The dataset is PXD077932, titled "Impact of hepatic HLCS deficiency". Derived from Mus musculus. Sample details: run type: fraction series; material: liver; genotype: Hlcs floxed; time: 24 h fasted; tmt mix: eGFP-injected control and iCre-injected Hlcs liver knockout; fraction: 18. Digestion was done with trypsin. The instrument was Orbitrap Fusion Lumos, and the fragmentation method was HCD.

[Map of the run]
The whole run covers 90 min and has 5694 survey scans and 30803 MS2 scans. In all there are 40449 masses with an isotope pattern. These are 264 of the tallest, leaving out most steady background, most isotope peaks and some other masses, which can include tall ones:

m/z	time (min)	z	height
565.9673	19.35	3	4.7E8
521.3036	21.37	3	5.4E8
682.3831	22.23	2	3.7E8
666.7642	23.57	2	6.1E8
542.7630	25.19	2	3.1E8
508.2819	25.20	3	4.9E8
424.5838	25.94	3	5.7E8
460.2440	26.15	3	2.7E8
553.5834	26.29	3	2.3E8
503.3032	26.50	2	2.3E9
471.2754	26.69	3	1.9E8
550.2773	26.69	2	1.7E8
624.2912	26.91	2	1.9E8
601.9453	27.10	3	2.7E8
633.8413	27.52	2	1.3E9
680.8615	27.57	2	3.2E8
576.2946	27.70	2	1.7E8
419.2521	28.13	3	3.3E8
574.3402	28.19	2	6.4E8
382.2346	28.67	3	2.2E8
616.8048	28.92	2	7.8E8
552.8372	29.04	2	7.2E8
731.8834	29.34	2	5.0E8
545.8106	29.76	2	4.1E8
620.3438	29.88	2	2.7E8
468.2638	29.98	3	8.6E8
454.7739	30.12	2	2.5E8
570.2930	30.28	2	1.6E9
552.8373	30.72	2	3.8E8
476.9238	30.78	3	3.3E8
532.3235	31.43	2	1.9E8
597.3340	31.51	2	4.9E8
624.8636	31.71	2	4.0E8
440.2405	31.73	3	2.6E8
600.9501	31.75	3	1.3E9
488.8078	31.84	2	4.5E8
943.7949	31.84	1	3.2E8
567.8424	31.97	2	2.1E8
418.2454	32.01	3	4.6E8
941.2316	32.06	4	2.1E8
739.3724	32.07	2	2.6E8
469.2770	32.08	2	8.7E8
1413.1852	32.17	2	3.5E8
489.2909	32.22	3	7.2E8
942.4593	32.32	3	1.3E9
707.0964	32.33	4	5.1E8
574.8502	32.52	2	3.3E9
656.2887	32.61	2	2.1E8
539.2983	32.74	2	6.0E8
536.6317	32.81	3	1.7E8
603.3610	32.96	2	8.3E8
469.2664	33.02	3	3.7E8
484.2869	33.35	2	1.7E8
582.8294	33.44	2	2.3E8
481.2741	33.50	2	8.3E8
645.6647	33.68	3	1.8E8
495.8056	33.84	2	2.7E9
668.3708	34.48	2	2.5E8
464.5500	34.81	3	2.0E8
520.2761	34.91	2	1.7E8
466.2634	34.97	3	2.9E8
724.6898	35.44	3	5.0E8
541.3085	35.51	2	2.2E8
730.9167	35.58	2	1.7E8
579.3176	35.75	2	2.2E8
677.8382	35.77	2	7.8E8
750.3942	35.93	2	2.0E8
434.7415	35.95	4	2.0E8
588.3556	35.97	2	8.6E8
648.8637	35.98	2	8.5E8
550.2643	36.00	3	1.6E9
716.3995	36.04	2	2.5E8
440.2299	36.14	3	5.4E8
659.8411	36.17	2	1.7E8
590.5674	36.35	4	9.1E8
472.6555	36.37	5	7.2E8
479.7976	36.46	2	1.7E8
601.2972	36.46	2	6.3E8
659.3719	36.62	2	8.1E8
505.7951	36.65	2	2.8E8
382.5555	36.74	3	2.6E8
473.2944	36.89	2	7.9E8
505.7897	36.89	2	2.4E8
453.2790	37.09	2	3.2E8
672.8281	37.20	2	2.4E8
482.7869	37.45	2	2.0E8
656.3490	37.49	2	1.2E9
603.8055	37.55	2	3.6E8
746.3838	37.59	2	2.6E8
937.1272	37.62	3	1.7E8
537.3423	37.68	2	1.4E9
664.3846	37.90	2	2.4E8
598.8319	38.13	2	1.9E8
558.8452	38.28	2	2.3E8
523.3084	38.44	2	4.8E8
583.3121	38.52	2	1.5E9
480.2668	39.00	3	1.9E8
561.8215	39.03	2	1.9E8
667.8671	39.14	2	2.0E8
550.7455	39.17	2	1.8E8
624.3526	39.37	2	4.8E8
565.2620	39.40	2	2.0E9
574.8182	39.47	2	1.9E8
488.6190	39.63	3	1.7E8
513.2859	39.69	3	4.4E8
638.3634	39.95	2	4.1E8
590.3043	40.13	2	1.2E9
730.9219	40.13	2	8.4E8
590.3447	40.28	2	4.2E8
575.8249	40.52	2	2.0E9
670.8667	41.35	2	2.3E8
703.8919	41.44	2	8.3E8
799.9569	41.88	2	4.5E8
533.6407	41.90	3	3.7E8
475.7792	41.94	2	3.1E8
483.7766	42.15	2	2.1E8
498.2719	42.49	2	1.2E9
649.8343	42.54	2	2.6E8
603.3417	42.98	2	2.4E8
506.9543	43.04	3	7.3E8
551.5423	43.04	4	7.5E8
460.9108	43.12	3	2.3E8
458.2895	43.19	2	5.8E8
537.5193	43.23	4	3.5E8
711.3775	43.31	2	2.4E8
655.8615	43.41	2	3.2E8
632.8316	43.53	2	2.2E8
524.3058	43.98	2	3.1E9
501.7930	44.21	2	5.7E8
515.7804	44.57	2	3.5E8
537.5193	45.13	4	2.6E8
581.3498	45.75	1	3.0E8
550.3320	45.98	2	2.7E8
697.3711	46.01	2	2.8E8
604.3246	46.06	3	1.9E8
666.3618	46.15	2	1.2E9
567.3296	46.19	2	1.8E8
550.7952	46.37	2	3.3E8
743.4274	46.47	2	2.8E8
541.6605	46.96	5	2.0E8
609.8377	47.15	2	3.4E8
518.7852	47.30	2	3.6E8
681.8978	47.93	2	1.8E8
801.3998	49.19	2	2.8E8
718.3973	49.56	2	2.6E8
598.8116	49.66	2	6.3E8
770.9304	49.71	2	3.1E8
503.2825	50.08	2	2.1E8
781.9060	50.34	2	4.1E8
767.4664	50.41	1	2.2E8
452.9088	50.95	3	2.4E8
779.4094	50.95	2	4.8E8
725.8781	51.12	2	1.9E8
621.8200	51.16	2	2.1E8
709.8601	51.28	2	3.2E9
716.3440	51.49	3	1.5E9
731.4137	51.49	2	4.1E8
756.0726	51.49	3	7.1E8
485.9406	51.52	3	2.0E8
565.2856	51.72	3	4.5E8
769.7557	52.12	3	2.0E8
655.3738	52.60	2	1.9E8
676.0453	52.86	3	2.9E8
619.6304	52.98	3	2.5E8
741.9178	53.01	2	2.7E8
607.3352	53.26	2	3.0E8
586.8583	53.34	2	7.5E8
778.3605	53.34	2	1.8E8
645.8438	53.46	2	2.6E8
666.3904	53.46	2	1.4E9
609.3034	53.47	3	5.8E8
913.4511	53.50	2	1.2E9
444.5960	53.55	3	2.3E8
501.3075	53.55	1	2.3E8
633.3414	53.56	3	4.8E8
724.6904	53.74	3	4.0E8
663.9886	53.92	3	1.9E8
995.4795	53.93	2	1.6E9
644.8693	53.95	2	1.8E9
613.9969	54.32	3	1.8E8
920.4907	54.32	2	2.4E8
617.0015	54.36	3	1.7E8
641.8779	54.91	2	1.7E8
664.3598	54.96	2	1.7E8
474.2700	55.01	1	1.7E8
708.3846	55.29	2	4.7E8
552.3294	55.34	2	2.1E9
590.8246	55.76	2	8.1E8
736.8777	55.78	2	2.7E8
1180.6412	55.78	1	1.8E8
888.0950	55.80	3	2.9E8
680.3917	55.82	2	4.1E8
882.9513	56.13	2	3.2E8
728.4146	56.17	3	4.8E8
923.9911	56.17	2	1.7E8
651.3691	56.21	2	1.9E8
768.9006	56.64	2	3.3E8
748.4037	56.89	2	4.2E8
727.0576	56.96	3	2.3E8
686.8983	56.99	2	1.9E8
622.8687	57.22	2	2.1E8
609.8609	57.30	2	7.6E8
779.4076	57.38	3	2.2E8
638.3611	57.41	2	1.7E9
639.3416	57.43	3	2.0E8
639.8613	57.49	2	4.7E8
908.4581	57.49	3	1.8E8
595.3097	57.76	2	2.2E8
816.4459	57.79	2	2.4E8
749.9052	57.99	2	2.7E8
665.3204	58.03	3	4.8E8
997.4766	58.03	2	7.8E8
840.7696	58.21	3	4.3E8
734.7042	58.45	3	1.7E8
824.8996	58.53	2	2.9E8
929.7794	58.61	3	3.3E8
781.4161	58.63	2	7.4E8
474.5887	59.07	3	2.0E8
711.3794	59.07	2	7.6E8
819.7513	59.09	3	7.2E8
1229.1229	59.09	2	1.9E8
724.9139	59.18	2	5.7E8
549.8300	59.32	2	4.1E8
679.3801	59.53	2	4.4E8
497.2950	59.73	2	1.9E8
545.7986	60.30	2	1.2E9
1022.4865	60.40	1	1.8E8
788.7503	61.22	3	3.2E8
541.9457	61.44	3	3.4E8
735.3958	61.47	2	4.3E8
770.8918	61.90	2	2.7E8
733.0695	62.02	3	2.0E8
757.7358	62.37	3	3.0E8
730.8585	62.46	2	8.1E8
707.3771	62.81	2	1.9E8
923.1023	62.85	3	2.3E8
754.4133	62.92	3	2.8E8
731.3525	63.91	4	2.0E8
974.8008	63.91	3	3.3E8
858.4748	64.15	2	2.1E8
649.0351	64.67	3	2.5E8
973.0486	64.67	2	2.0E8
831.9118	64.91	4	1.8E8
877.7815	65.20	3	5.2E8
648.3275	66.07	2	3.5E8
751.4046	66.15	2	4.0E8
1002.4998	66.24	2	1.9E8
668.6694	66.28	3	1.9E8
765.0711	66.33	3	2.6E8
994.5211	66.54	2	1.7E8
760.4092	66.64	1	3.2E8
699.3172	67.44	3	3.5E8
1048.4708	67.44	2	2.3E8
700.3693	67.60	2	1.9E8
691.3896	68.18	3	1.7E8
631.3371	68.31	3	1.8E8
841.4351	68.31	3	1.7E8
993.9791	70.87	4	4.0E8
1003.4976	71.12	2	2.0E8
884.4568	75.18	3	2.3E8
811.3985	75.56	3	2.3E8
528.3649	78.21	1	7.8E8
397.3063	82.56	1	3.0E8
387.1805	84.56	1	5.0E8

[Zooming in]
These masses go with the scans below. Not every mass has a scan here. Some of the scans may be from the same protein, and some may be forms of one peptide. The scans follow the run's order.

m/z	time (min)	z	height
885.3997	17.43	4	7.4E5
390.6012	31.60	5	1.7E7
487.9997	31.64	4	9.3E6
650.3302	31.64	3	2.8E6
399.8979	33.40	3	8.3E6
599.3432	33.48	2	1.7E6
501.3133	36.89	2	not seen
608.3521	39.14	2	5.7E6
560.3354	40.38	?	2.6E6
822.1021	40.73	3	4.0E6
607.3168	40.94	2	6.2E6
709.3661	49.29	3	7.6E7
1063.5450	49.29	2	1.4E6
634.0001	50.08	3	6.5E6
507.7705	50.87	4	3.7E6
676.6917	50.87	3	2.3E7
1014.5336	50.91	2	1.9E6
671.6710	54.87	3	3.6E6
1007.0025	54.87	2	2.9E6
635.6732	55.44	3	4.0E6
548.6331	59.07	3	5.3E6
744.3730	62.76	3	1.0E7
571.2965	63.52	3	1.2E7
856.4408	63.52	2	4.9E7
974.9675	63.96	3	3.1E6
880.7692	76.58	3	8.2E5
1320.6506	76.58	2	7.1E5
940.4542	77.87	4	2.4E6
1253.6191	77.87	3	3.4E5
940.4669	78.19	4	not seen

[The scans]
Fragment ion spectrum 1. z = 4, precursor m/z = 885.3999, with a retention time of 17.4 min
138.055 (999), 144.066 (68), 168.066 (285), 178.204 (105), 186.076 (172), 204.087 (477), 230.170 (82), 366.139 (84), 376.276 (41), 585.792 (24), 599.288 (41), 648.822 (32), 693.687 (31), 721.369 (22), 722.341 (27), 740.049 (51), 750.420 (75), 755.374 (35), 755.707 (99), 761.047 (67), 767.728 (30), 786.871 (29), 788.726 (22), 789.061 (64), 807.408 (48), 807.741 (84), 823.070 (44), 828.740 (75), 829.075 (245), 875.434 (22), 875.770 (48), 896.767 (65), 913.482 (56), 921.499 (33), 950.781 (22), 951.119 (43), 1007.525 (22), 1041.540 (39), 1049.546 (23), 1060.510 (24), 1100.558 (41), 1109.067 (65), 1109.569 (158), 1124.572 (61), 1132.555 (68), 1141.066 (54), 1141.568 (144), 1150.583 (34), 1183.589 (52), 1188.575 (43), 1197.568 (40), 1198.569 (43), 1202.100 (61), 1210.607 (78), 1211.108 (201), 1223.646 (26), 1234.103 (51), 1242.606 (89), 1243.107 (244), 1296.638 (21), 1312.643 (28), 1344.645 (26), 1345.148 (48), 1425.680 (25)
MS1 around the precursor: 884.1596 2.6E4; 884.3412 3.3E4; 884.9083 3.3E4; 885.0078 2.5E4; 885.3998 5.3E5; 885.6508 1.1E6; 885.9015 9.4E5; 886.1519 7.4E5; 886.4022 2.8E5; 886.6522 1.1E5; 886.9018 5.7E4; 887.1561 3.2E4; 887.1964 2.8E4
What it could be: no reliable match

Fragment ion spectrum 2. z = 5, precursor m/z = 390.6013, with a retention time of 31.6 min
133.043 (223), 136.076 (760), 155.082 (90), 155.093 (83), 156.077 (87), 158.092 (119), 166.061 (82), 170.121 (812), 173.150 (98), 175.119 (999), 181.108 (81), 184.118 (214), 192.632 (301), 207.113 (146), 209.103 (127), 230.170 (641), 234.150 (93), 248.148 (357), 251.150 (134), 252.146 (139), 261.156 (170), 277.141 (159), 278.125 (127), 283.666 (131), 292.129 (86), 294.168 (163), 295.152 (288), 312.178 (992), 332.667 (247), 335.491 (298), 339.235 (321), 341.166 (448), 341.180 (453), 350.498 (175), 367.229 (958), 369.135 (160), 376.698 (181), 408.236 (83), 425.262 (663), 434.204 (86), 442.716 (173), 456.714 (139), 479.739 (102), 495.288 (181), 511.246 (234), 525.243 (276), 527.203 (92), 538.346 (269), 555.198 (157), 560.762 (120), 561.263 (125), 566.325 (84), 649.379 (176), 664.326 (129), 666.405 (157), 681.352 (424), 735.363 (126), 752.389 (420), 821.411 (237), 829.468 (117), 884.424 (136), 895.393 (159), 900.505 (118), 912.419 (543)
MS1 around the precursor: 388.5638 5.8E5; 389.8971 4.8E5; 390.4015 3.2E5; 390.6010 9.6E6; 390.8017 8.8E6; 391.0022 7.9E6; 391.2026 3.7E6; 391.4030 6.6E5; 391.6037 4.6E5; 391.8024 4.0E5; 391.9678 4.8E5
What it could be:
  (+229.16)-HQADAC(+57.02)HAYQIIHR (confidence 99%)
From: Legumain (Lgmn, O89017)
Peak labels:
133.043 imm. C(cam)
136.076 imm. Y
158.092 y1-NH3
175.119 y1
181.108 int. HA-CO
184.118 b1 2+
209.103 int. HA
230.170 intact tag
248.148 b2 2+
251.150 int. IH
283.666 b3 2+
292.129 int. YQ
294.168 y2-H2O
295.152 y2-NH3
312.178 y2
332.667 b4-NH3 2+
339.235 a1
341.180 b4 2+
350.498 b7 3+
367.229 b1
369.135 int. AC(+57.02)H
376.698 b5 2+
408.236 y3-NH3
425.262 y3
456.714 b6 2+
495.288 b2
525.243 b7 2+
538.346 y4
560.762 b8 2+
561.263 b8 2+ isotope
566.325 b3
649.379 y5-NH3
664.326 b4-NH3
666.405 y5
681.352 b4
735.363 b5-NH3
752.389 b5
829.468 y6
884.424 a6
895.393 b6-NH3
900.505 y7
912.419 b6

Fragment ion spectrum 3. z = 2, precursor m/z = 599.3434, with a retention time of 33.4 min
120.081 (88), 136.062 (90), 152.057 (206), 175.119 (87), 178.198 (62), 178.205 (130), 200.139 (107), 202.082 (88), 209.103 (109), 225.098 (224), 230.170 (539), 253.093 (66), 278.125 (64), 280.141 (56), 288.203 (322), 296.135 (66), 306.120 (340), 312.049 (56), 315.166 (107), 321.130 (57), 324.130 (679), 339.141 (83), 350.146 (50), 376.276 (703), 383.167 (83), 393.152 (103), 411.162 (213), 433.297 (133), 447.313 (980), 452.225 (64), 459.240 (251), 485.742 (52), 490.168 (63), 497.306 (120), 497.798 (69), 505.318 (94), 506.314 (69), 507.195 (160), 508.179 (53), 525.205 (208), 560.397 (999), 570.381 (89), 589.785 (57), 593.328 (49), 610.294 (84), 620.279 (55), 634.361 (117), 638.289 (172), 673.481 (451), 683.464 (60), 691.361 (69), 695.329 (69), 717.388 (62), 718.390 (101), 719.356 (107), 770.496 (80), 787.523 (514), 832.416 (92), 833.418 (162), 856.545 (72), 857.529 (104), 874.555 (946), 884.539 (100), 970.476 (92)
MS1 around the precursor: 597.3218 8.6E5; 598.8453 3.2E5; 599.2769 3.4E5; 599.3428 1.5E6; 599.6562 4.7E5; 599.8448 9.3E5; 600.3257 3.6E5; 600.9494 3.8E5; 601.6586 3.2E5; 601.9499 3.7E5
What it could be:
  DAHSNLLAK(+229.16) (confidence 99%)
From: Protein NipSnap homolog 2 (Nipsnap2, O55126)
Peak labels:
202.082 int. SN
209.103 int. AH
225.098 int. HS
230.170 intact tag
296.135 a3
306.120 b3-H2O
315.166 int. SNL
321.130 int. HSN-H2O
324.130 b3
339.141 int. HSN
376.276 y1
383.167 a4
393.152 b4-H2O
411.162 b4
447.313 y2
452.225 int. HSNL
497.306 y7-H2O 2+
497.798 y7-NH3 2+
506.314 y7 2+
507.195 b5-H2O
508.179 b5-NH3
525.205 b5
560.397 y3
610.294 a6
620.279 b6-H2O
638.289 b6
673.481 y4
770.496 y5-NH3
787.523 y5
856.545 y6-H2O
857.529 y6-NH3
874.555 y6

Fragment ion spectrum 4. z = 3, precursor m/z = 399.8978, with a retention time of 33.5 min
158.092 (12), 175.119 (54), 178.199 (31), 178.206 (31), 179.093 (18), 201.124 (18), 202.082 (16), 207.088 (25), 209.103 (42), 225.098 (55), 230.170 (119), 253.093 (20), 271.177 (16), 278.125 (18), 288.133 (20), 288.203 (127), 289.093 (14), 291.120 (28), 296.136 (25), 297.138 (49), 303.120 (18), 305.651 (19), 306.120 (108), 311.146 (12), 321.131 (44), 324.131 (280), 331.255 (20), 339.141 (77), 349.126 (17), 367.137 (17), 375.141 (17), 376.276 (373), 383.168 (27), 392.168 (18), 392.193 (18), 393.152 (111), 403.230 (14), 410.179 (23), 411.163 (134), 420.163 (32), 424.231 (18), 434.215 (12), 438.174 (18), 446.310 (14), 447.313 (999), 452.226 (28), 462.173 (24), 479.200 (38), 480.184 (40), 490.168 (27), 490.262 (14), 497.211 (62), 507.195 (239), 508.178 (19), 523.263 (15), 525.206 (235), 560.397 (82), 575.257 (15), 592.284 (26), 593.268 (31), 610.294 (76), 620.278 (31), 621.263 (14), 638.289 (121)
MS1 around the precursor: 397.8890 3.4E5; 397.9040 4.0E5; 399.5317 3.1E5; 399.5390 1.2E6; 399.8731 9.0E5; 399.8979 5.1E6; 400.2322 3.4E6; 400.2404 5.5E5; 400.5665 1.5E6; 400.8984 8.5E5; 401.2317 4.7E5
Same neutral mass as scan 3, at another charge and at about the same time. Shared peaks include that scan's b3, b4, b5, b6, y1, y2 and y3.
What it could be:
  DAHSNLLAK(+229.16) (confidence 99%)
From: Protein NipSnap homolog 2 (Nipsnap2, O55126)
Peak labels:
202.082 int. SN
207.088 int. HS-H2O
209.103 int. AH
225.098 int. HS
230.170 intact tag
296.136 a3
306.120 b3-H2O
321.131 int. HSN-H2O
324.131 b3
339.141 int. HSN
376.276 y1
383.168 a4
393.152 b4-H2O
410.179 int. AHSN
411.163 b4
447.313 y2
452.226 int. HSNL
497.211 a5
507.195 b5-H2O
508.178 b5-NH3
525.206 b5
560.397 y3
610.294 a6
620.278 b6-H2O
621.263 b6-NH3
638.289 b6

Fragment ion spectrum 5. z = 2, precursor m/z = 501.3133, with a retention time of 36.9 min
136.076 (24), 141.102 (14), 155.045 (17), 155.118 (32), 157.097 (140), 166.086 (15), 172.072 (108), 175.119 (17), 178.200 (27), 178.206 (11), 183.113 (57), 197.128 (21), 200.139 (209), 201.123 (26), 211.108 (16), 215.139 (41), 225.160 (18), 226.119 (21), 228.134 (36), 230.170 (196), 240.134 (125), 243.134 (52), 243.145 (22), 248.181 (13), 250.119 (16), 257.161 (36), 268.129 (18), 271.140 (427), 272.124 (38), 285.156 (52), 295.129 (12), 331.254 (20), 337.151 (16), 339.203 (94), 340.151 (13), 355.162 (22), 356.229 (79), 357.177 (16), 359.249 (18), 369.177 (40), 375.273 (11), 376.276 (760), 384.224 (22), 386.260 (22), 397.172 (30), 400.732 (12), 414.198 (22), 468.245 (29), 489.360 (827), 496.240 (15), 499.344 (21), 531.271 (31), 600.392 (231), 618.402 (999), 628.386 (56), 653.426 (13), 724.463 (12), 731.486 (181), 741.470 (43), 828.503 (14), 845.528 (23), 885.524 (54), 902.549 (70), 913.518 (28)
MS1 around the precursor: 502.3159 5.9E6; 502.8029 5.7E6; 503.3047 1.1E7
What it could be:
  VGNIEIK(+229.16) (confidence 99%)
From: Actin-related protein 2 (Actr2, P61161)
Peak labels:
157.097 b2
172.072 int. GN
200.139 int. NI-CO
215.139 int. IE-CO
228.134 int. NI
230.170 intact tag
243.134 int. IE
243.145 a3
271.140 b3
285.156 int. GNI
356.229 a4
357.177 int. NIE
359.249 y1-NH3
376.276 y1
384.224 b4
414.198 int. GNIE
489.360 y2
496.240 b5-NH3
600.392 y3-H2O
618.402 y3
731.486 y4
828.503 y5-NH3
845.528 y5
885.524 y6-NH3
902.549 y6

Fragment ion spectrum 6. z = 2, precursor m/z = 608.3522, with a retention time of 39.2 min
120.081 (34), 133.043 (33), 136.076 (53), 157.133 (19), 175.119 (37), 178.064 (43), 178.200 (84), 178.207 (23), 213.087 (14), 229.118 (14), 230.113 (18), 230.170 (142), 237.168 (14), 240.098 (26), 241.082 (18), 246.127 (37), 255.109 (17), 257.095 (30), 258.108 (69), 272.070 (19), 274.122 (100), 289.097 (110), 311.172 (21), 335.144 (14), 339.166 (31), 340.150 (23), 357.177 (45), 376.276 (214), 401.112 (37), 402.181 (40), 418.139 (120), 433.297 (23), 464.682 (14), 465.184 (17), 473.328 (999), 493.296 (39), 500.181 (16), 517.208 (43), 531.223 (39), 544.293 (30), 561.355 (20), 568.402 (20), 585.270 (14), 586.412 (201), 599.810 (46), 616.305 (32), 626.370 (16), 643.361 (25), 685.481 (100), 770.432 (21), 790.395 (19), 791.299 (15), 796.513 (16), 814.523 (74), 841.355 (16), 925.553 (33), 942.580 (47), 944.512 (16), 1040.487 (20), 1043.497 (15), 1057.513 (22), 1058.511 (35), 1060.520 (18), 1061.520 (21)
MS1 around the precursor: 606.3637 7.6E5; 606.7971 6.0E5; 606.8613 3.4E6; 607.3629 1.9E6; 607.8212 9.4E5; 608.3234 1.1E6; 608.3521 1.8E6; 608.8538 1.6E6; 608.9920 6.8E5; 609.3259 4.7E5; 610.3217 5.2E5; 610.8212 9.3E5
What it could be:
  IC(+57.02)QEVLPK(+229.16) (confidence 99%)
From: Protein NipSnap homolog 2 (Nipsnap2, O55126)
Peak labels:
133.043 imm. C(cam)
229.118 int. EV
230.113 int. QE-CO
230.170 intact tag
240.098 int. QE-H2O
246.127 a2
258.108 int. QE
274.122 b2
289.097 int. C(+57.02)Q
339.166 int. QEV-H2O
357.177 int. QEV
376.276 y1
402.181 b3
418.139 int. C(+57.02)QE
473.328 y2
517.208 int. C(+57.02)QEV
531.223 b4
568.402 y3-H2O
586.412 y3
685.481 y4
796.513 y5-H2O
814.523 y5
925.553 y6-NH3
942.580 y6

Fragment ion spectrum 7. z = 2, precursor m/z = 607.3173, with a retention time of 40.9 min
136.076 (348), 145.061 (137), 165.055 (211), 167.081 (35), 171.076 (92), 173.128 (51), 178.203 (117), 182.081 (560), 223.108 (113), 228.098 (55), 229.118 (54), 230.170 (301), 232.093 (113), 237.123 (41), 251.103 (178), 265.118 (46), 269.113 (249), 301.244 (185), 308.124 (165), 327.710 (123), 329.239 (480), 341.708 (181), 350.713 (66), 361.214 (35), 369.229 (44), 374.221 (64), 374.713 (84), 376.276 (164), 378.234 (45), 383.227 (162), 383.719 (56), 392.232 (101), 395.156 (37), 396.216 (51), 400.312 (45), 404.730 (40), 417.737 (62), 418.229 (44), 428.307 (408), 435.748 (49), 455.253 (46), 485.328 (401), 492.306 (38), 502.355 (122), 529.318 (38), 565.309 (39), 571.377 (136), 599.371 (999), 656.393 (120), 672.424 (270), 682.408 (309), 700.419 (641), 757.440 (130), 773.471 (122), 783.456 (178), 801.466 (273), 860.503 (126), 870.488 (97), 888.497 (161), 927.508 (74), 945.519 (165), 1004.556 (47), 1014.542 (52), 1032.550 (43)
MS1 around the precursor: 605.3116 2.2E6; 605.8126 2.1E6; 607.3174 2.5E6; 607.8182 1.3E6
What it could be:
  (+229.16)-VVGNTTSGSY (confidence 99%)
From: Dimethylglycine dehydrogenase, mitochondrial (Dmgdh, Q9DBT9)
Peak labels:
136.076 imm. Y
145.061 int. SG
182.081 y1
230.170 intact tag
232.093 int. SGS
251.103 y2-H2O
269.113 y2
301.244 a1
308.124 y3-H2O
329.239 b1
395.156 y4-H2O
400.312 a2
428.307 b2
485.328 b3
571.377 a4
599.371 b4
672.424 a5
682.408 b5-H2O
700.419 b5
773.471 a6
783.456 b6-H2O
801.466 b6
860.503 a7
870.488 b7-H2O
888.497 b7
927.508 b8-H2O
945.519 b8
1004.556 a9
1014.542 b9-H2O
1032.550 b9

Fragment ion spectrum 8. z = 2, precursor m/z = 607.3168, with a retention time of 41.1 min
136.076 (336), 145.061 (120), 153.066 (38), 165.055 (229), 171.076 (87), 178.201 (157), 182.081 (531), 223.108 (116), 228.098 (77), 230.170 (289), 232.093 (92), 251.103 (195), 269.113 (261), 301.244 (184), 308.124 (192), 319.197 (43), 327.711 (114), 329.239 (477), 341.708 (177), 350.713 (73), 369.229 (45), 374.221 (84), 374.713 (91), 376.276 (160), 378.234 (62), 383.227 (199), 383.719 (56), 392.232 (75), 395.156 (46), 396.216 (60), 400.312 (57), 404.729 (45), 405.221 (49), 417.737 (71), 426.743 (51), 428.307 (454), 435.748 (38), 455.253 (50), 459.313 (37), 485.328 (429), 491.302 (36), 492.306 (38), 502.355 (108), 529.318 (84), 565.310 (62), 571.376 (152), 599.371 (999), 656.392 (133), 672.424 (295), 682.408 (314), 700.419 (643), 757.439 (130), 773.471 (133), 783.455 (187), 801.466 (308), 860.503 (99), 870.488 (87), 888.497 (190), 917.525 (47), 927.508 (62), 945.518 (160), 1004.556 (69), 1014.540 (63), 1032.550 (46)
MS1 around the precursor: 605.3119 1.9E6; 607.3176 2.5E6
The same precursor as scan 7 and at about the same time. Shared peaks include scan 7's b4, b5, b6, b7, b8, b9, y1 and y2.
What it could be:
  (+229.16)-VVGNTTSGSY (confidence 99%)
From: Dimethylglycine dehydrogenase, mitochondrial (Dmgdh, Q9DBT9)
Peak labels:
136.076 imm. Y
145.061 int. SG
182.081 y1
230.170 intact tag
232.093 int. SGS
251.103 y2-H2O
269.113 y2
301.244 a1
308.124 y3-H2O
329.239 b1
395.156 y4-H2O
400.312 a2
428.307 b2
485.328 b3
571.376 a4
599.371 b4
672.424 a5
682.408 b5-H2O
700.419 b5
773.471 a6
783.455 b6-H2O
801.466 b6
860.503 a7
870.488 b7-H2O
888.497 b7
917.525 a8
927.508 b8-H2O
945.518 b8
1004.556 a9
1014.540 b9-H2O
1032.550 b9

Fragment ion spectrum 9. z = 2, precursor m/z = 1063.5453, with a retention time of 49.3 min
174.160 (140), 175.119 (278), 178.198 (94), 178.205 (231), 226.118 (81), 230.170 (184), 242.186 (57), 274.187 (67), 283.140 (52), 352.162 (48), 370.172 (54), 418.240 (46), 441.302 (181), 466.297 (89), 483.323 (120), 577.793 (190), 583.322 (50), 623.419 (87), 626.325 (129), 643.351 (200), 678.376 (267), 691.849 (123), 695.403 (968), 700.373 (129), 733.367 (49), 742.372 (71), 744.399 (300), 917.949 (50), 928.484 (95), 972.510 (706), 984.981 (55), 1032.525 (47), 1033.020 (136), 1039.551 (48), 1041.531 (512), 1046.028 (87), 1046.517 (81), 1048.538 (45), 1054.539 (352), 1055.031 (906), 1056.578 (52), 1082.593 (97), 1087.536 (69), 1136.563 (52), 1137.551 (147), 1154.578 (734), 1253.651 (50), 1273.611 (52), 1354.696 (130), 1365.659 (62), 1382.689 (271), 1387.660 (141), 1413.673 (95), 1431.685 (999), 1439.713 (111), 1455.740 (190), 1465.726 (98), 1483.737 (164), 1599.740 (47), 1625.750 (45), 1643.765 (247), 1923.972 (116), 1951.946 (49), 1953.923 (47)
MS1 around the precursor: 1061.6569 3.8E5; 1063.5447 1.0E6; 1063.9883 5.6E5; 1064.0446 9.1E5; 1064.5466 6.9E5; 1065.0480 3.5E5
What it could be:
  (+229.16)-PRPDGTWDVETPQGSVR (confidence 99%)
From: Dimethylglycine dehydrogenase, mitochondrial (Dmgdh, Q9DBT9)
Peak labels:
175.119 y1
226.118 int. PQ
230.170 intact tag
274.187 y2
283.140 int. PQG
370.172 int. PQGS
418.240 y4
466.297 b2-NH3
483.323 b2
577.793 b8 2+
626.325 y6-NH3
643.351 y6
678.376 b4-NH3
691.849 b10 2+
695.403 b4
733.367 b11-H2O 2+
742.372 b11 2+
744.399 y7
917.949 b15-H2O 2+
972.510 y9
1039.551 b7
1054.539 prec-H2O 2+
1055.031 prec-NH3 2+
1087.536 y10
1136.563 b8-H2O
1137.551 b8-NH3
1154.578 b8
1253.651 b9
1273.611 y11
1354.696 a10
1365.659 b10-NH3
1382.689 b10
1413.673 y13-H2O
1431.685 y13
1455.740 a11
1465.726 b11-H2O
1483.737 b11
1625.750 y15-H2O
1643.765 y15

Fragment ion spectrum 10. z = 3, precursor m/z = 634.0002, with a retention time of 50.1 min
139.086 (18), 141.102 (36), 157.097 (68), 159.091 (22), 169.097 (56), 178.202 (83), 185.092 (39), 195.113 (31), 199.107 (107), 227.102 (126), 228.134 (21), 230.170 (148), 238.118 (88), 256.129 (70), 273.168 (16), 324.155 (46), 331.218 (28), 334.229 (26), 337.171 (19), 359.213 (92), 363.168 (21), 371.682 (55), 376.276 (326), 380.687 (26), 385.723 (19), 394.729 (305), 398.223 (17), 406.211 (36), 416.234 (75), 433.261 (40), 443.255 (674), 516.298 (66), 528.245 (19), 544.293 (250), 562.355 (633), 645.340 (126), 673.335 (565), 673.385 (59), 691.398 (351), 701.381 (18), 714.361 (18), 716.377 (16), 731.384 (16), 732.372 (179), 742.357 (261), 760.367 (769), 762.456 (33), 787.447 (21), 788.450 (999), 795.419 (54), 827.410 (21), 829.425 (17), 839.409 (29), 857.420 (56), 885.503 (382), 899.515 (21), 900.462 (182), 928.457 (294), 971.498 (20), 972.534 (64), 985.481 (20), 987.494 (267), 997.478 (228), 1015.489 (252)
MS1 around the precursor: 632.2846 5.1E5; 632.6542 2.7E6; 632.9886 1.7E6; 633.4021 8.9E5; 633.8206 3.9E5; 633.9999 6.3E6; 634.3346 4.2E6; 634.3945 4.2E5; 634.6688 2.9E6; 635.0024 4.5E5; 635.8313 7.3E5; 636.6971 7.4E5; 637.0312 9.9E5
What it could be:
  (+229.16)-EGQESPASPPEWK(+229.16) (confidence 99%)
From: Dimethylglycine dehydrogenase, mitochondrial (Dmgdh, Q9DBT9)
Peak labels:
141.102 int. PA-CO
157.097 int. SP-CO
159.091 imm. W
169.097 int. PA
185.092 int. SP
195.113 int. PP
199.107 int. PE-CO
227.102 int. PE
230.170 intact tag
238.118 int. SPA-H2O
256.129 int. SPA
273.168 y2-NH3 2+
324.155 int. PPE
331.218 a1
359.213 b1
376.276 y1
385.723 y4-H2O 2+
394.729 y4 2+
398.223 b2-H2O
416.234 b2
443.255 y5 2+
516.298 a3
544.293 b3
562.355 y2
645.340 a4
673.335 b4
673.385 y3-H2O
691.398 y3
732.372 a5
742.357 b5-H2O
760.367 b5
788.450 y4
829.425 a6
839.409 b6-H2O
857.420 b6
885.503 y5
900.462 a7
928.457 b7
972.534 y6
987.494 a8
997.478 b8-H2O
1015.489 b8

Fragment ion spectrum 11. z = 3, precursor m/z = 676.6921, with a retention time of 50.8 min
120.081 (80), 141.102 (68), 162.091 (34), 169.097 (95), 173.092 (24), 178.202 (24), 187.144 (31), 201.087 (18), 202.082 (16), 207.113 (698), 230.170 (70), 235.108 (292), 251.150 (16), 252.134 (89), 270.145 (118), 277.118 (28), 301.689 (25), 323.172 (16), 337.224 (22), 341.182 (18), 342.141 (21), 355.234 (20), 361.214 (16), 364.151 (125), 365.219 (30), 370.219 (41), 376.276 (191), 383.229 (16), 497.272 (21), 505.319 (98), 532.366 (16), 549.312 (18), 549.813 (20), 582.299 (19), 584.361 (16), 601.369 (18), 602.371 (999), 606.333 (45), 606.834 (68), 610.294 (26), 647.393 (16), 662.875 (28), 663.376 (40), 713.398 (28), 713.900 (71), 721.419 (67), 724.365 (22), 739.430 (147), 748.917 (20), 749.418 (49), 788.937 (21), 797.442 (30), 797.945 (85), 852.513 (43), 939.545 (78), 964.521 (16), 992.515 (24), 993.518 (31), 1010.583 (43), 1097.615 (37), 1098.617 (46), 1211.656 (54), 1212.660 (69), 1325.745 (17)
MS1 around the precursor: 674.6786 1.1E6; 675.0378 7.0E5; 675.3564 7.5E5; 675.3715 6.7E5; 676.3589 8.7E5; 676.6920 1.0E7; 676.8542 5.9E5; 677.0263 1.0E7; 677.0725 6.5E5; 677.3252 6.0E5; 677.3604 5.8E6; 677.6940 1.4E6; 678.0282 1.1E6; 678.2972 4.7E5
What it could be:
  SFEAPATINSASLHPEK(+229.16) (confidence 99%)
From: Serine-threonine kinase receptor-associated protein (Strap, Q9Z1Z2)
Peak labels:
120.081 imm. F
141.102 int. AP-CO
169.097 int. AP
173.092 int. AT
201.087 int. EA
202.082 int. NS
207.113 a2
230.170 intact tag
235.108 b2
251.150 int. LH
252.134 int. PAT-H2O
270.145 int. PAT
277.118 int. FE
301.689 y3 2+
341.182 int. APAT
361.214 y4-H2O 2+
364.151 b3
370.219 y4 2+
376.276 y1
383.229 int. PATI
497.272 int. PATIN
505.319 y2
549.312 y8 2+
549.813 y8 2+ isotope
584.361 y3-H2O
602.371 y3
606.333 y9 2+
662.875 y10 2+
663.376 y10 2+ isotope
713.398 y11 2+
721.419 y4-H2O
739.430 y4
748.917 y12 2+
788.937 y13-NH3 2+
797.442 y13 2+
852.513 y5
939.545 y6
1010.583 y7
1097.615 y8
1098.617 y8 isotope
1211.656 y9
1212.660 y9 isotope

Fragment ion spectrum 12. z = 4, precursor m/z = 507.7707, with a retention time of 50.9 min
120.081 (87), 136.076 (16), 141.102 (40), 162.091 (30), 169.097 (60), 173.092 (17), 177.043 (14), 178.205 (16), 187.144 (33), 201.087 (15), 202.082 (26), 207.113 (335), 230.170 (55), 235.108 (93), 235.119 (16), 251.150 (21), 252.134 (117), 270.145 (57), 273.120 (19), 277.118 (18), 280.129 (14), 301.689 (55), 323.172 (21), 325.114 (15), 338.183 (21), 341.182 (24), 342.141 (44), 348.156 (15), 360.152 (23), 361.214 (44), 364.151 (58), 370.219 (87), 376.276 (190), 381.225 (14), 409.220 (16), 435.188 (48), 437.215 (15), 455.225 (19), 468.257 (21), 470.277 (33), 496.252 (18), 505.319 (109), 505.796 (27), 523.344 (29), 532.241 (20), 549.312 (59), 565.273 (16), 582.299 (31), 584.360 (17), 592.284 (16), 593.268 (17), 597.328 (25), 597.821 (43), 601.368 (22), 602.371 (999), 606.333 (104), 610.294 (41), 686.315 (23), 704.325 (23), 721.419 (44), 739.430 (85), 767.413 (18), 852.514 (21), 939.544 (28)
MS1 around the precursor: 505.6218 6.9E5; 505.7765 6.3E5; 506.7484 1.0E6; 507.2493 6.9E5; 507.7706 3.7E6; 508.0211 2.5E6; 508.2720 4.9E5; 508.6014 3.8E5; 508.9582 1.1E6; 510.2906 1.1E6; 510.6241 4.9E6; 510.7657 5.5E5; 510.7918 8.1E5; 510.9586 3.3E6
The same neutral mass as scan 11, in a different charge state and at about the same time. Recurring here: that scan's y3, y3 2+, y4, y4 2+, y5, y6, y8 2+ and y9 2+.
What it could be:
  SFEAPATINSASLHPEK(+229.16) (confidence 99%)
From: Serine-threonine kinase receptor-associated protein (Strap, Q9Z1Z2)
Peak labels:
120.081 imm. F
141.102 int. AP-CO
169.097 int. AP
173.092 int. AT
201.087 int. EA
202.082 int. NS
207.113 a2
230.170 intact tag
235.108 b2
235.119 int. HP
251.150 int. LH
252.134 int. PAT-H2O
270.145 int. PAT
273.120 int. NSA
277.118 int. FE
301.689 y3 2+
338.183 int. SLH
341.182 int. APAT
348.156 int. FEA
360.152 int. NSAS
361.214 y4-H2O 2+
364.151 b3
370.219 y4 2+
376.276 y1
409.220 int. ASLH
435.188 b4
470.277 y6 2+
505.319 y2
505.796 y7 2+
532.241 b5
549.312 y8 2+
584.360 y3-H2O
597.328 y9-H2O 2+
597.821 y9-NH3 2+
602.371 y3
606.333 y9 2+
686.315 b7-H2O
704.325 b7
721.419 y4-H2O
739.430 y4
852.514 y5
939.544 y6

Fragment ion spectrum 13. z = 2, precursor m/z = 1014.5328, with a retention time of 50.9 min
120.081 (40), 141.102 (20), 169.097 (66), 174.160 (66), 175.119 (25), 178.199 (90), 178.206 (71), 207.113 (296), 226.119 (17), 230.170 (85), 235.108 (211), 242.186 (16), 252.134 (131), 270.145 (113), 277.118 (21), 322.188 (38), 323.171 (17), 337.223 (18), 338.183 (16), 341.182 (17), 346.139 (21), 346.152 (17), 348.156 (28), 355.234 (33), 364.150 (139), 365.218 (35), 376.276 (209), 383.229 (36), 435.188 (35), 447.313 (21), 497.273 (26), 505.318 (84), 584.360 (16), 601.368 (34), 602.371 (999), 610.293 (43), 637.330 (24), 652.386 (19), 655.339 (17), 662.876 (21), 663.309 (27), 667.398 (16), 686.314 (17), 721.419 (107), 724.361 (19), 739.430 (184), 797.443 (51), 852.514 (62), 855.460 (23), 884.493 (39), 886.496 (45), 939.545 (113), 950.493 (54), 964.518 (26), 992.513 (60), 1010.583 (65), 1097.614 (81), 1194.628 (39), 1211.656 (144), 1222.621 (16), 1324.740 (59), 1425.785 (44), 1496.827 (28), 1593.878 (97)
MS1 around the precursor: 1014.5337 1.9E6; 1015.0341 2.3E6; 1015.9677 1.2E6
Same neutral mass as scan 12, at another charge and at about the same time. Shared peaks include that scan's b3, b4, y1, y2, y3, y4, y5 and y6.
What it could be:
  SFEAPATINSASLHPEK(+229.16) (confidence 99%)
From: Serine-threonine kinase receptor-associated protein (Strap, Q9Z1Z2)
Peak labels:
120.081 imm. F
141.102 int. AP-CO
169.097 int. AP
207.113 a2
230.170 intact tag
235.108 b2
252.134 int. PAT-H2O
270.145 int. PAT
277.118 int. FE
338.183 int. SLH
341.182 int. APAT
346.139 b3-H2O
348.156 int. FEA
364.150 b3
376.276 y1
383.229 int. PATI
435.188 b4
497.273 int. PATIN
505.318 y2
584.360 y3-H2O
602.371 y3
662.876 y10 2+
686.314 b7-H2O
721.419 y4-H2O
739.430 y4
797.443 y13 2+
852.514 y5
939.545 y6
1010.583 y7
1097.614 y8
1194.628 y9-NH3
1211.656 y9
1324.740 y10
1425.785 y11
1496.827 y12
1593.878 y13

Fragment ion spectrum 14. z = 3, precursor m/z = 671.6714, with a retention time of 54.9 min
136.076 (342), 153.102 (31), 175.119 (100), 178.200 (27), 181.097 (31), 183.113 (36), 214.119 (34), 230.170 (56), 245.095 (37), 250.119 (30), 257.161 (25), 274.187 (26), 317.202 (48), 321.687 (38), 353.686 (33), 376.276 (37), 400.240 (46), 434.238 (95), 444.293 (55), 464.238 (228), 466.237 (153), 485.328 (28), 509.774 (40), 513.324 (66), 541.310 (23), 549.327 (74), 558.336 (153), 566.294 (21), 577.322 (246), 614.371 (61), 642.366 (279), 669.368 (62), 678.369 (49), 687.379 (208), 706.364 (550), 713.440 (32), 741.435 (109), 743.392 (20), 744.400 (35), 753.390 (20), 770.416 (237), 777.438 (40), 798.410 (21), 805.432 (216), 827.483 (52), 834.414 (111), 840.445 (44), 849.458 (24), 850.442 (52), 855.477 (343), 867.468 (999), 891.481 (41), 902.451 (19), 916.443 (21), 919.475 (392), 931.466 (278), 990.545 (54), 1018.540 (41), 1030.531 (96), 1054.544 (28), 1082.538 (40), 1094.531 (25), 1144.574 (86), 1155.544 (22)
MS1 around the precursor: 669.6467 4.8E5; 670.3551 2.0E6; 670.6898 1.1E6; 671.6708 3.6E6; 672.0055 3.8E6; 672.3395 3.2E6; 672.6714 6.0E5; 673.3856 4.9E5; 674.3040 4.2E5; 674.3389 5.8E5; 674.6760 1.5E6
What it could be:
  (+229.16)-SM(+15.99)LEVNYPM(+15.99)ENGIVR (confidence 99%)
From: Actin-related protein 2 (Actr2, P61161)
Peak labels:
136.076 imm. Y
175.119 y1
214.119 int. VN
230.170 intact tag
245.095 int. PM(+15.99)
257.161 y2-NH3
274.187 y2
317.202 b1
400.240 b2-CH4SO
434.238 y8-CH4SO 2+
444.293 y4
464.238 b2
466.237 y8 2+
513.324 b3-CH4SO
541.310 y5-NH3
549.327 a3
558.336 y5
577.322 b3
642.366 b4-CH4SO
669.368 y6-H2O
678.369 a4
687.379 y6
706.364 b4
741.435 b5-CH4SO
770.416 y7-CH4SO
777.438 a5
805.432 b5
834.414 y7
855.477 b6-CH4SO
867.468 y8-CH4SO
891.481 a6
902.451 b6-NH3
919.475 b6
931.466 y8
1018.540 b7-CH4SO
1030.531 y9-CH4SO
1054.544 a7
1082.538 b7
1094.531 y9
1144.574 y10-CH4SO

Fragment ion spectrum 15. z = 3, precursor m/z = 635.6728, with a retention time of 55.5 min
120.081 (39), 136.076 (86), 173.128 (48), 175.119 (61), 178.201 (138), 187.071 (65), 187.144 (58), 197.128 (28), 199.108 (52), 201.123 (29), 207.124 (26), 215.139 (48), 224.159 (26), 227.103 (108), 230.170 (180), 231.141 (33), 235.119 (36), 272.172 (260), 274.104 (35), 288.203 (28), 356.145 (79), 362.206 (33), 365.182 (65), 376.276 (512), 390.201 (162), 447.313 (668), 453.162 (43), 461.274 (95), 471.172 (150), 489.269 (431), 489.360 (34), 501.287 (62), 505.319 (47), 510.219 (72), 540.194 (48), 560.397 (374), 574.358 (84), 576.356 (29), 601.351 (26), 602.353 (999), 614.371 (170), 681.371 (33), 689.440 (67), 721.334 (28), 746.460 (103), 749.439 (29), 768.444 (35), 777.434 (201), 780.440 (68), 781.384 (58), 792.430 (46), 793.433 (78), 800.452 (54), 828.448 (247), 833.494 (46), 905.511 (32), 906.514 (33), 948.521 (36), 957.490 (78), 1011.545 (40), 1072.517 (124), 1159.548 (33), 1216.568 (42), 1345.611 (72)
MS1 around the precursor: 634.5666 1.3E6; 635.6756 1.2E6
What it could be:
  (+229.16)-C(+57.02)VLPEEDSGELAK(+229.16) (confidence 99%)
From: Serine-threonine kinase receptor-associated protein (Strap, Q9Z1Z2)
Peak labels:
187.071 int. GE
199.108 int. PE-CO
224.159 y2 2+
227.103 int. PE
230.170 intact tag
274.104 int. SGE
356.145 int. PEE
362.206 a1
376.276 y1
390.201 b1
447.313 y2
461.274 a2
471.172 int. PEED
489.269 b2
560.397 y3
574.358 a3
602.353 b3
689.440 y4
746.460 y5
800.452 a5
828.448 b5
833.494 y6
948.521 y7
957.490 b6
1072.517 b7
1159.548 b8
1216.568 b9
1345.611 b10

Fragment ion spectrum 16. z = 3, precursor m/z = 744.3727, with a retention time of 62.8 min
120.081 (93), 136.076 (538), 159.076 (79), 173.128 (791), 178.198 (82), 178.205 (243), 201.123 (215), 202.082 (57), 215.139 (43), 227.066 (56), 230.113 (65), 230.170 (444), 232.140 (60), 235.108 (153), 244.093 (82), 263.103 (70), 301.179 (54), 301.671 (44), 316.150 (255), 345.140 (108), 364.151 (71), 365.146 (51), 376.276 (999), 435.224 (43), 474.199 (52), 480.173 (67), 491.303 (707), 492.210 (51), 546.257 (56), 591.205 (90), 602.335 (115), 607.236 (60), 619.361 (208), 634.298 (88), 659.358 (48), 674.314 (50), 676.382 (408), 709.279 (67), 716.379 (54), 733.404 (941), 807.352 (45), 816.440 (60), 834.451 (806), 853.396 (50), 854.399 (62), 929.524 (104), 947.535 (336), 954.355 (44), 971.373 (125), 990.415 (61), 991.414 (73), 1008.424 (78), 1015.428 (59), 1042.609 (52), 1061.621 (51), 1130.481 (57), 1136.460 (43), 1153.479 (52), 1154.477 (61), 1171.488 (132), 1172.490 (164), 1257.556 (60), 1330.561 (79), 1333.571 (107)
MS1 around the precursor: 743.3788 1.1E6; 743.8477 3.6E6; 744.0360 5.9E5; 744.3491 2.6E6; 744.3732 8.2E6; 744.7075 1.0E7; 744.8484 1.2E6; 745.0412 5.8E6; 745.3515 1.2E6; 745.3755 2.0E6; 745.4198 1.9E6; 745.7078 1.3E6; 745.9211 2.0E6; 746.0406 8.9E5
What it could be:
  TVDFTQDSNYLLTGGQDK(+229.16) (confidence 99%)
From: Serine-threonine kinase receptor-associated protein (Strap, Q9Z1Z2)
Peak labels:
120.081 imm. F
136.076 imm. Y
159.076 int. TG
173.128 a2
201.123 b2
202.082 int. SN
215.139 int. LT
230.113 int. TQ
230.170 intact tag
235.108 int. DF-CO
244.093 int. QD
263.103 int. DF
301.179 y3-H2O 2+
301.671 y3-NH3 2+
316.150 b3
345.140 int. TQD
364.151 int. DFT
365.146 int. SNY
376.276 y1
480.173 int. DSNY
491.303 y2
492.210 int. DFTQ
546.257 b5-H2O
602.335 y3-NH3
619.361 y3
659.358 y4-NH3
674.314 b6-H2O
676.382 y4
716.379 y5-NH3
733.404 y5
807.352 b7
816.440 y6-H2O
834.451 y6
929.524 y7-H2O
947.535 y7
990.415 b9-H2O
991.414 b9-H2O isotope
1008.424 b9
1042.609 y8-H2O
1153.479 b10-H2O
1154.477 b10-H2O isotope
1171.488 b10
1172.490 b10 isotope

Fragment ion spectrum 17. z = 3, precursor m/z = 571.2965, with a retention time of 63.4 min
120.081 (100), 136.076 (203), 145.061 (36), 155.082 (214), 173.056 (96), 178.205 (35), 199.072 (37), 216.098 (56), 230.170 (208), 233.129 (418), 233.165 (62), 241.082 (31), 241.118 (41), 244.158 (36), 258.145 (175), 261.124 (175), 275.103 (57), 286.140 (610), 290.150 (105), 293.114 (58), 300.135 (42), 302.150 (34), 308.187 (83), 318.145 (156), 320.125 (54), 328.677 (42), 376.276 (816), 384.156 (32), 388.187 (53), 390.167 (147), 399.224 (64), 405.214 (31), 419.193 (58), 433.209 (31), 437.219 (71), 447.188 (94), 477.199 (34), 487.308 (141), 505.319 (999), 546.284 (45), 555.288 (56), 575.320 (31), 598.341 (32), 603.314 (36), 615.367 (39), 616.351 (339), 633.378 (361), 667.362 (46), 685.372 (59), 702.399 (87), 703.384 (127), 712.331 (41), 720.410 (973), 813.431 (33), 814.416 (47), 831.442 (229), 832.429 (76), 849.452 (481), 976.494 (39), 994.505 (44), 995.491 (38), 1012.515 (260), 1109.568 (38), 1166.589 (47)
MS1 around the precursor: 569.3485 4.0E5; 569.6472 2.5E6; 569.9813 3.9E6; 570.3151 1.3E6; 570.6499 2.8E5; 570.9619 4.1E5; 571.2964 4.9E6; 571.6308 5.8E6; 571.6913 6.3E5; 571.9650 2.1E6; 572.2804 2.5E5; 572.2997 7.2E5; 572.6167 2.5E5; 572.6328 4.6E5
What it could be:
  DGLLFGPYESQEK(+229.16) (confidence 99%)
From: Dimethylglycine dehydrogenase, mitochondrial (Dmgdh, Q9DBT9)
Peak labels:
120.081 imm. F
136.076 imm. Y
145.061 a2
155.082 int. GP
173.056 b2
216.098 int. SQ
230.170 intact tag
233.129 int. PY-CO
244.158 y2-H2O 2+
258.145 a3
261.124 int. PY
275.103 int. YE-H2O
286.140 b3
293.114 int. YE
302.150 int. FGP
308.187 y3-H2O 2+
318.145 int. GPY
376.276 y1
390.167 int. PYE
399.224 b4
447.188 int. GPYE
477.199 int. PYES
487.308 y2-H2O
505.319 y2
555.288 y7 2+
575.320 a6
603.314 b6
615.367 y3-H2O
616.351 y3-NH3
633.378 y3
702.399 y4-H2O
703.384 y4-NH3
720.410 y4
831.442 y5-H2O
832.429 y5-NH3
849.452 y5
994.505 y6-H2O
995.491 y6-NH3
1012.515 y6
1109.568 y7
1166.589 y8

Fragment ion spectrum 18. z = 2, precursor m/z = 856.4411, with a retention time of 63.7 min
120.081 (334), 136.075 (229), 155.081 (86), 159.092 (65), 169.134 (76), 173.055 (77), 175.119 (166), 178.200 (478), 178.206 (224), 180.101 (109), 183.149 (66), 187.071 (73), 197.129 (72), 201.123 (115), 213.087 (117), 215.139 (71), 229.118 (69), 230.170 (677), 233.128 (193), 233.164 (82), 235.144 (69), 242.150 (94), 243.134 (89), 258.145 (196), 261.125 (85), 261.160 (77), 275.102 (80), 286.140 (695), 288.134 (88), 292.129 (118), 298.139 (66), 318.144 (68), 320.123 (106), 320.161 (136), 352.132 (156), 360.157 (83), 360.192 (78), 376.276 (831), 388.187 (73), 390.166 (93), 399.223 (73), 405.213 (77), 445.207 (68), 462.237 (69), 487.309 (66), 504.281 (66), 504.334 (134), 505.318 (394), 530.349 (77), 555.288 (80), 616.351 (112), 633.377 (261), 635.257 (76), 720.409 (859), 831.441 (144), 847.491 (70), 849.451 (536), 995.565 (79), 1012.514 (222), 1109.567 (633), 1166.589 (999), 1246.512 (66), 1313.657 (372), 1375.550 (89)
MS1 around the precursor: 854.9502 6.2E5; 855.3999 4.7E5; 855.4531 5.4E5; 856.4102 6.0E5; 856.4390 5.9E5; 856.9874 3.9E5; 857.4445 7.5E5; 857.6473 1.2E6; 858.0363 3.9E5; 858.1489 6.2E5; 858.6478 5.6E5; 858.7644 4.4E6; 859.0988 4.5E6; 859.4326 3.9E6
The same neutral mass as scan 17, in a different charge state and at about the same time. Recurring here: scan 17's y2, y3, y4, y5, y6, y7, y7 2+ and y8.
What it could be:
  DGLLFGPYESQEK(+229.16) (confidence 99%)
From: Dimethylglycine dehydrogenase, mitochondrial (Dmgdh, Q9DBT9)
Peak labels:
120.081 imm. F
136.075 imm. Y
155.081 int. GP
173.055 b2
230.170 intact tag
233.128 int. PY-CO
233.164 int. LF-CO
258.145 a3
261.125 int. PY
261.160 int. LF
286.140 b3
318.144 int. GPY
376.276 y1
390.166 int. PYE
399.223 b4
487.309 y2-H2O
505.318 y2
555.288 y7 2+
616.351 y3-NH3
633.377 y3
720.409 y4
831.441 y5-H2O
849.451 y5
1012.514 y6
1109.567 y7
1166.589 y8
1313.657 y9

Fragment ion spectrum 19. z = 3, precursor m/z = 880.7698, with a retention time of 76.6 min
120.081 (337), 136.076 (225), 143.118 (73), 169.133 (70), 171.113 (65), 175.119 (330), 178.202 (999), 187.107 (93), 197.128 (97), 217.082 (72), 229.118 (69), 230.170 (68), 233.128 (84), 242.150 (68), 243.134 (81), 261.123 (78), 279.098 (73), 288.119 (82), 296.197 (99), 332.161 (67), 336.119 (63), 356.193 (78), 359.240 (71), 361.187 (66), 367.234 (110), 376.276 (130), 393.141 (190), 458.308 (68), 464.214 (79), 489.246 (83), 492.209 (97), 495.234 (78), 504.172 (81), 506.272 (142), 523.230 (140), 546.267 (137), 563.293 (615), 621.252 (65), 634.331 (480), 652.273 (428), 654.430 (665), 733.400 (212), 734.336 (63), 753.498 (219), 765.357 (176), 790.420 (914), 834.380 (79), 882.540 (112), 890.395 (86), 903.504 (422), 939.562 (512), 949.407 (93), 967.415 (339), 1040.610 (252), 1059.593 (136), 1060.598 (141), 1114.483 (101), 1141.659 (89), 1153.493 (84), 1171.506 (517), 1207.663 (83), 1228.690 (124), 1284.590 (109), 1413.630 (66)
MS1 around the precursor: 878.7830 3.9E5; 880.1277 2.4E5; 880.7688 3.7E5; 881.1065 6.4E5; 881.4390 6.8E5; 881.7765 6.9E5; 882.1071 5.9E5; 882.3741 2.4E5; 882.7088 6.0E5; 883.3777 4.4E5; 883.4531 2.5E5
What it could be:
  GGYDVEIQNITDEFGVLGVAGPYAR (confidence 99%)
From: Dimethylglycine dehydrogenase, mitochondrial (Dmgdh, Q9DBT9)
Peak labels:
120.081 imm. F
136.076 imm. Y
175.119 y1
332.161 int. PYA
336.119 int. GYD
356.193 int. IQN
393.141 b4
464.214 a5
489.246 y4-NH3
492.209 b5
506.272 y4
546.267 y5-NH3
563.293 y5
621.252 b6
634.331 y6
733.400 y7
734.336 b7
790.420 y8
903.504 y9
1059.593 y11
1060.598 y11 isotope

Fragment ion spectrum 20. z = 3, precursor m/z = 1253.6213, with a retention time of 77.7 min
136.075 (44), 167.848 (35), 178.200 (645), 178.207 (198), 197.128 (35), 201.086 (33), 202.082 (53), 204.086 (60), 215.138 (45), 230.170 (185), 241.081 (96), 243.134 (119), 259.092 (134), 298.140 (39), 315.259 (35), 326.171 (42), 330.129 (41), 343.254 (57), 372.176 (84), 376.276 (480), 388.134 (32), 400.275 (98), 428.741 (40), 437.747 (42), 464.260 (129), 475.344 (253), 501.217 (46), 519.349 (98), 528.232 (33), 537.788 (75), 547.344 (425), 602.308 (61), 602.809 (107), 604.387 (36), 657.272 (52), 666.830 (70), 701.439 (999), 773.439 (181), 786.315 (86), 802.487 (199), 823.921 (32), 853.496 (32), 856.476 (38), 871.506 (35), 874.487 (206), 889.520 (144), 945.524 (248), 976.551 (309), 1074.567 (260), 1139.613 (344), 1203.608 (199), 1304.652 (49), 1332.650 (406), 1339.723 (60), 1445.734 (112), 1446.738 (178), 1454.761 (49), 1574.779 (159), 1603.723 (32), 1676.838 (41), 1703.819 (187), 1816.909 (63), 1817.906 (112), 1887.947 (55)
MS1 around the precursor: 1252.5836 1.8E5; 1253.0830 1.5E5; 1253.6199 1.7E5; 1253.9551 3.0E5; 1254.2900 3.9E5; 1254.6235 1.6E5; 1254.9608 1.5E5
What it could be:
  (+229.16)-IGFPETAEEELEEIASENSDSIYSSTPEVK(+229.16) (confidence 99%)
From: Serine-threonine kinase receptor-associated protein (Strap, Q9Z1Z2)
Peak labels:
136.075 imm. Y
201.086 int. AE
202.082 int. NS
215.138 int. EL-CO
230.170 intact tag
241.081 int. EE-H2O
243.134 int. EL
259.092 int. EE
315.259 a1
326.171 int. PEV
330.129 int. AEE
343.254 b1
372.176 int. EEL
376.276 y1
388.134 int. EEE
400.275 b2
475.344 y2
501.217 int. EEEL
519.349 a3
528.232 int. PETAE
547.344 b3
604.387 y3
657.272 int. PETAEE
701.439 y4
773.439 b5
802.487 y5
856.476 b6-H2O
871.506 y6-H2O
874.487 b6
889.520 y6
945.524 b7
976.551 y7
1074.567 b8
1139.613 y8
1203.608 b9
1304.652 a10
1332.650 b10
1339.723 y10
1445.734 b11
1446.738 b11 isotope
1454.761 y11
1574.779 b12
1703.819 b13
1816.909 b14
1817.906 b14 isotope
1887.947 b15

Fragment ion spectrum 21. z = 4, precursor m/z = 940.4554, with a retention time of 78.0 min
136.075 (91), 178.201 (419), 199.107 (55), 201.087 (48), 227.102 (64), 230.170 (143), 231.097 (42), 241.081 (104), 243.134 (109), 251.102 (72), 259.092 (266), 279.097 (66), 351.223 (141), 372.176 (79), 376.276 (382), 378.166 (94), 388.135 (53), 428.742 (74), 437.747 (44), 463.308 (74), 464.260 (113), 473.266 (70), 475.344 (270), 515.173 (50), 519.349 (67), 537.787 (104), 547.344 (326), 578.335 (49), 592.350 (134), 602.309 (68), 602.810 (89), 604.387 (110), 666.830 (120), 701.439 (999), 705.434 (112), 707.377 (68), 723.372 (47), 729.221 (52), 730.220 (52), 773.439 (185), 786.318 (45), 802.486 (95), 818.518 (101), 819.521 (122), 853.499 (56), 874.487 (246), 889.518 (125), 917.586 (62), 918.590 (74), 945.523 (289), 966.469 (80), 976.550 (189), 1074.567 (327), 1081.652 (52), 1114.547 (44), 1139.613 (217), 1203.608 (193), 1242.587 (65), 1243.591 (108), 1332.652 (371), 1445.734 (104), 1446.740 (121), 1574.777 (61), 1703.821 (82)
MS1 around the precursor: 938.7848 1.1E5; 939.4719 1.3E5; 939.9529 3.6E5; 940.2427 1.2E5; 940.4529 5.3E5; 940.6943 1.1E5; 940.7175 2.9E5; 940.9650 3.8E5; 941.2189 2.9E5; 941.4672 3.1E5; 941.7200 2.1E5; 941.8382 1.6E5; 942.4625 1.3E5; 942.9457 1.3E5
The same neutral mass as scan 20, in a different charge state and at about the same time. Shared peaks include scan 20's y1, y2, y3, y4, y5, y6, y7 and y8.
What it could be:
  (+229.16)-IGFPETAEEELEEIASENSDSIYSSTPEVK(+229.16) (confidence 90%)
From: Serine-threonine kinase receptor-associated protein (Strap, Q9Z1Z2)
Peak labels:
136.075 imm. Y
199.107 int. TP
201.087 int. AE
227.102 int. PE
230.170 intact tag
231.097 int. ET
241.081 int. EE-H2O
243.134 int. EL
251.102 int. YS
259.092 int. EE
351.223 y4 2+
372.176 int. EEL
376.276 y1
388.135 int. EEE
475.344 y2
519.349 a3
547.344 b3
604.387 y3
701.439 y4
773.439 b5
802.486 y5
874.487 b6
889.518 y6
945.523 b7
976.550 y7
1074.567 b8
1139.613 y8
1203.608 b9
1332.652 b10
1445.734 b11
1446.740 b11 isotope
1574.777 b12
1703.821 b13

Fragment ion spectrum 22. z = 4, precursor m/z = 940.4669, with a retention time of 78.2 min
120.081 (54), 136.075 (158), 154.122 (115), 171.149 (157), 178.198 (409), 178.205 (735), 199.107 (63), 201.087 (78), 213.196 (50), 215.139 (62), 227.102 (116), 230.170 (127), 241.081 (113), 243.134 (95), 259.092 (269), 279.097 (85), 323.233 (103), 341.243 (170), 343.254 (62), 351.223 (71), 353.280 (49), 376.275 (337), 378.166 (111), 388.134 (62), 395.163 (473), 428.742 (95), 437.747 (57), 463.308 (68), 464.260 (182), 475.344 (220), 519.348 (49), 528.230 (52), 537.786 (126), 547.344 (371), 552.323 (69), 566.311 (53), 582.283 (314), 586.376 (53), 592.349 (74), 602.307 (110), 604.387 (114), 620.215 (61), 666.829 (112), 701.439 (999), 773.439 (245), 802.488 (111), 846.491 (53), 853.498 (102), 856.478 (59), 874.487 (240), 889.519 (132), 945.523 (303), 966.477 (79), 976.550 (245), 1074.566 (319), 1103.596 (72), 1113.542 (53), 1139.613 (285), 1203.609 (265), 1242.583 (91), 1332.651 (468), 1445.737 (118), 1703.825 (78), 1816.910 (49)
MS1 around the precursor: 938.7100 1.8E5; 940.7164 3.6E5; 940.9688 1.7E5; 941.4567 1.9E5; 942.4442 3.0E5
The same neutral mass as scan 20, at another charge and at about the same time. Recurring here: scan 20's y1, y2, y3, y4, y5, y6, y7 and y8.
What it could be:
  (+229.16)-IGFPETAEEELEEIASENSDSIYSSTPEVK(+229.16) (confidence 99%)
From: Serine-threonine kinase receptor-associated protein (Strap, Q9Z1Z2)
Peak labels:
120.081 imm. F
136.075 imm. Y
199.107 int. TP
201.087 int. AE
215.139 int. EL-CO
227.102 int. PE
230.170 intact tag
241.081 int. EE-H2O
243.134 int. EL
259.092 int. EE
343.254 b1
351.223 y4 2+
376.275 y1
388.134 int. EEE
475.344 y2
519.348 a3
528.230 int. PETAE
547.344 b3
586.376 y3-H2O
604.387 y3
701.439 y4
773.439 b5
802.488 y5
846.491 a6
856.478 b6-H2O
874.487 b6
889.519 y6
945.523 b7
976.550 y7
1074.566 b8
1139.613 y8
1203.609 b9
1332.651 b10
1445.737 b11
1703.825 b13
1816.910 b14

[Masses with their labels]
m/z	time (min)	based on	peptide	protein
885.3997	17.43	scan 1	unknown	-
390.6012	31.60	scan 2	(+229.16)-HQADAC(+57.02)HAYQIIHR	Lgmn
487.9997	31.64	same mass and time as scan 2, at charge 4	(+229.16)-HQADAC(+57.02)HAYQIIHR	Lgmn
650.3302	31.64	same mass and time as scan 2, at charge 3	(+229.16)-HQADAC(+57.02)HAYQIIHR	Lgmn
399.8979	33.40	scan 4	DAHSNLLAK(+229.16)	Nipsnap2
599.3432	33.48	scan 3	DAHSNLLAK(+229.16)	Nipsnap2
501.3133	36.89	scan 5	VGNIEIK(+229.16)	Actr2
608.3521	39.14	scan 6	IC(+57.02)QEVLPK(+229.16)	Nipsnap2
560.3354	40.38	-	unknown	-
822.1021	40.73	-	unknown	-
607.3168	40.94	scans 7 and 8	(+229.16)-VVGNTTSGSY	Dmgdh
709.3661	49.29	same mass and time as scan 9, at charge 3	(+229.16)-PRPDGTWDVETPQGSVR	Dmgdh
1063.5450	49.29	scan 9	(+229.16)-PRPDGTWDVETPQGSVR	Dmgdh
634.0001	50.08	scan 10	(+229.16)-EGQESPASPPEWK(+229.16)	Dmgdh
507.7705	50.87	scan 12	SFEAPATINSASLHPEK(+229.16)	Strap
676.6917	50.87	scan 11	SFEAPATINSASLHPEK(+229.16)	Strap
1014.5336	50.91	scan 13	SFEAPATINSASLHPEK(+229.16)	Strap
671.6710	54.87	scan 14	(+229.16)-SM(+15.99)LEVNYPM(+15.99)ENGIVR	Actr2
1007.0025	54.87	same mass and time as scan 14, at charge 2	(+229.16)-SM(+15.99)LEVNYPM(+15.99)ENGIVR	Actr2
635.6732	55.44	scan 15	(+229.16)-C(+57.02)VLPEEDSGELAK(+229.16)	Strap
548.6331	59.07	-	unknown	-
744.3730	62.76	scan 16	TVDFTQDSNYLLTGGQDK(+229.16)	Strap
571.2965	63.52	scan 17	DGLLFGPYESQEK(+229.16)	Dmgdh
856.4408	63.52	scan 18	DGLLFGPYESQEK(+229.16)	Dmgdh
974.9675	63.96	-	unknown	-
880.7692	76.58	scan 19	GGYDVEIQNITDEFGVLGVAGPYAR	Dmgdh
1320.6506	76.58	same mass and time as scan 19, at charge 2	GGYDVEIQNITDEFGVLGVAGPYAR	Dmgdh
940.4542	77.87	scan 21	(+229.16)-IGFPETAEEELEEIASENSDSIYSSTPEVK(+229.16)	Strap
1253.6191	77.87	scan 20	(+229.16)-IGFPETAEEELEEIASENSDSIYSSTPEVK(+229.16)	Strap
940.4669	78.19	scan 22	(+229.16)-IGFPETAEEELEEIASENSDSIYSSTPEVK(+229.16)	Strap

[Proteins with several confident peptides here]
- Scans 3, 4 and 6: 2 peptides of Protein NipSnap homolog 2 (Nipsnap2, O55126). These scans cover residues 54-62 and 87-94 of its 281 residues.
- Scans 5 and 14: 2 peptides of Actin-related protein 2 (Actr2, P61161). These scans cover residues 47-53 and 66-80 of its 394 residues.
- Scans 7, 8, 9, 10, 17, 18 and 19: 5 peptides of Dimethylglycine dehydrogenase, mitochondrial (Dmgdh, Q9DBT9). These scans cover residues 28-40, 217-233, 298-310, 607-631 and 789-798 of its 869 residues.
- Scans 11, 12, 13, 15, 16, 20, 21 and 22: 4 peptides of Serine-threonine kinase receptor-associated protein (Strap, Q9Z1Z2). These scans cover residues 105-122, 219-235, 305-317 and 320-349 of its 350 residues.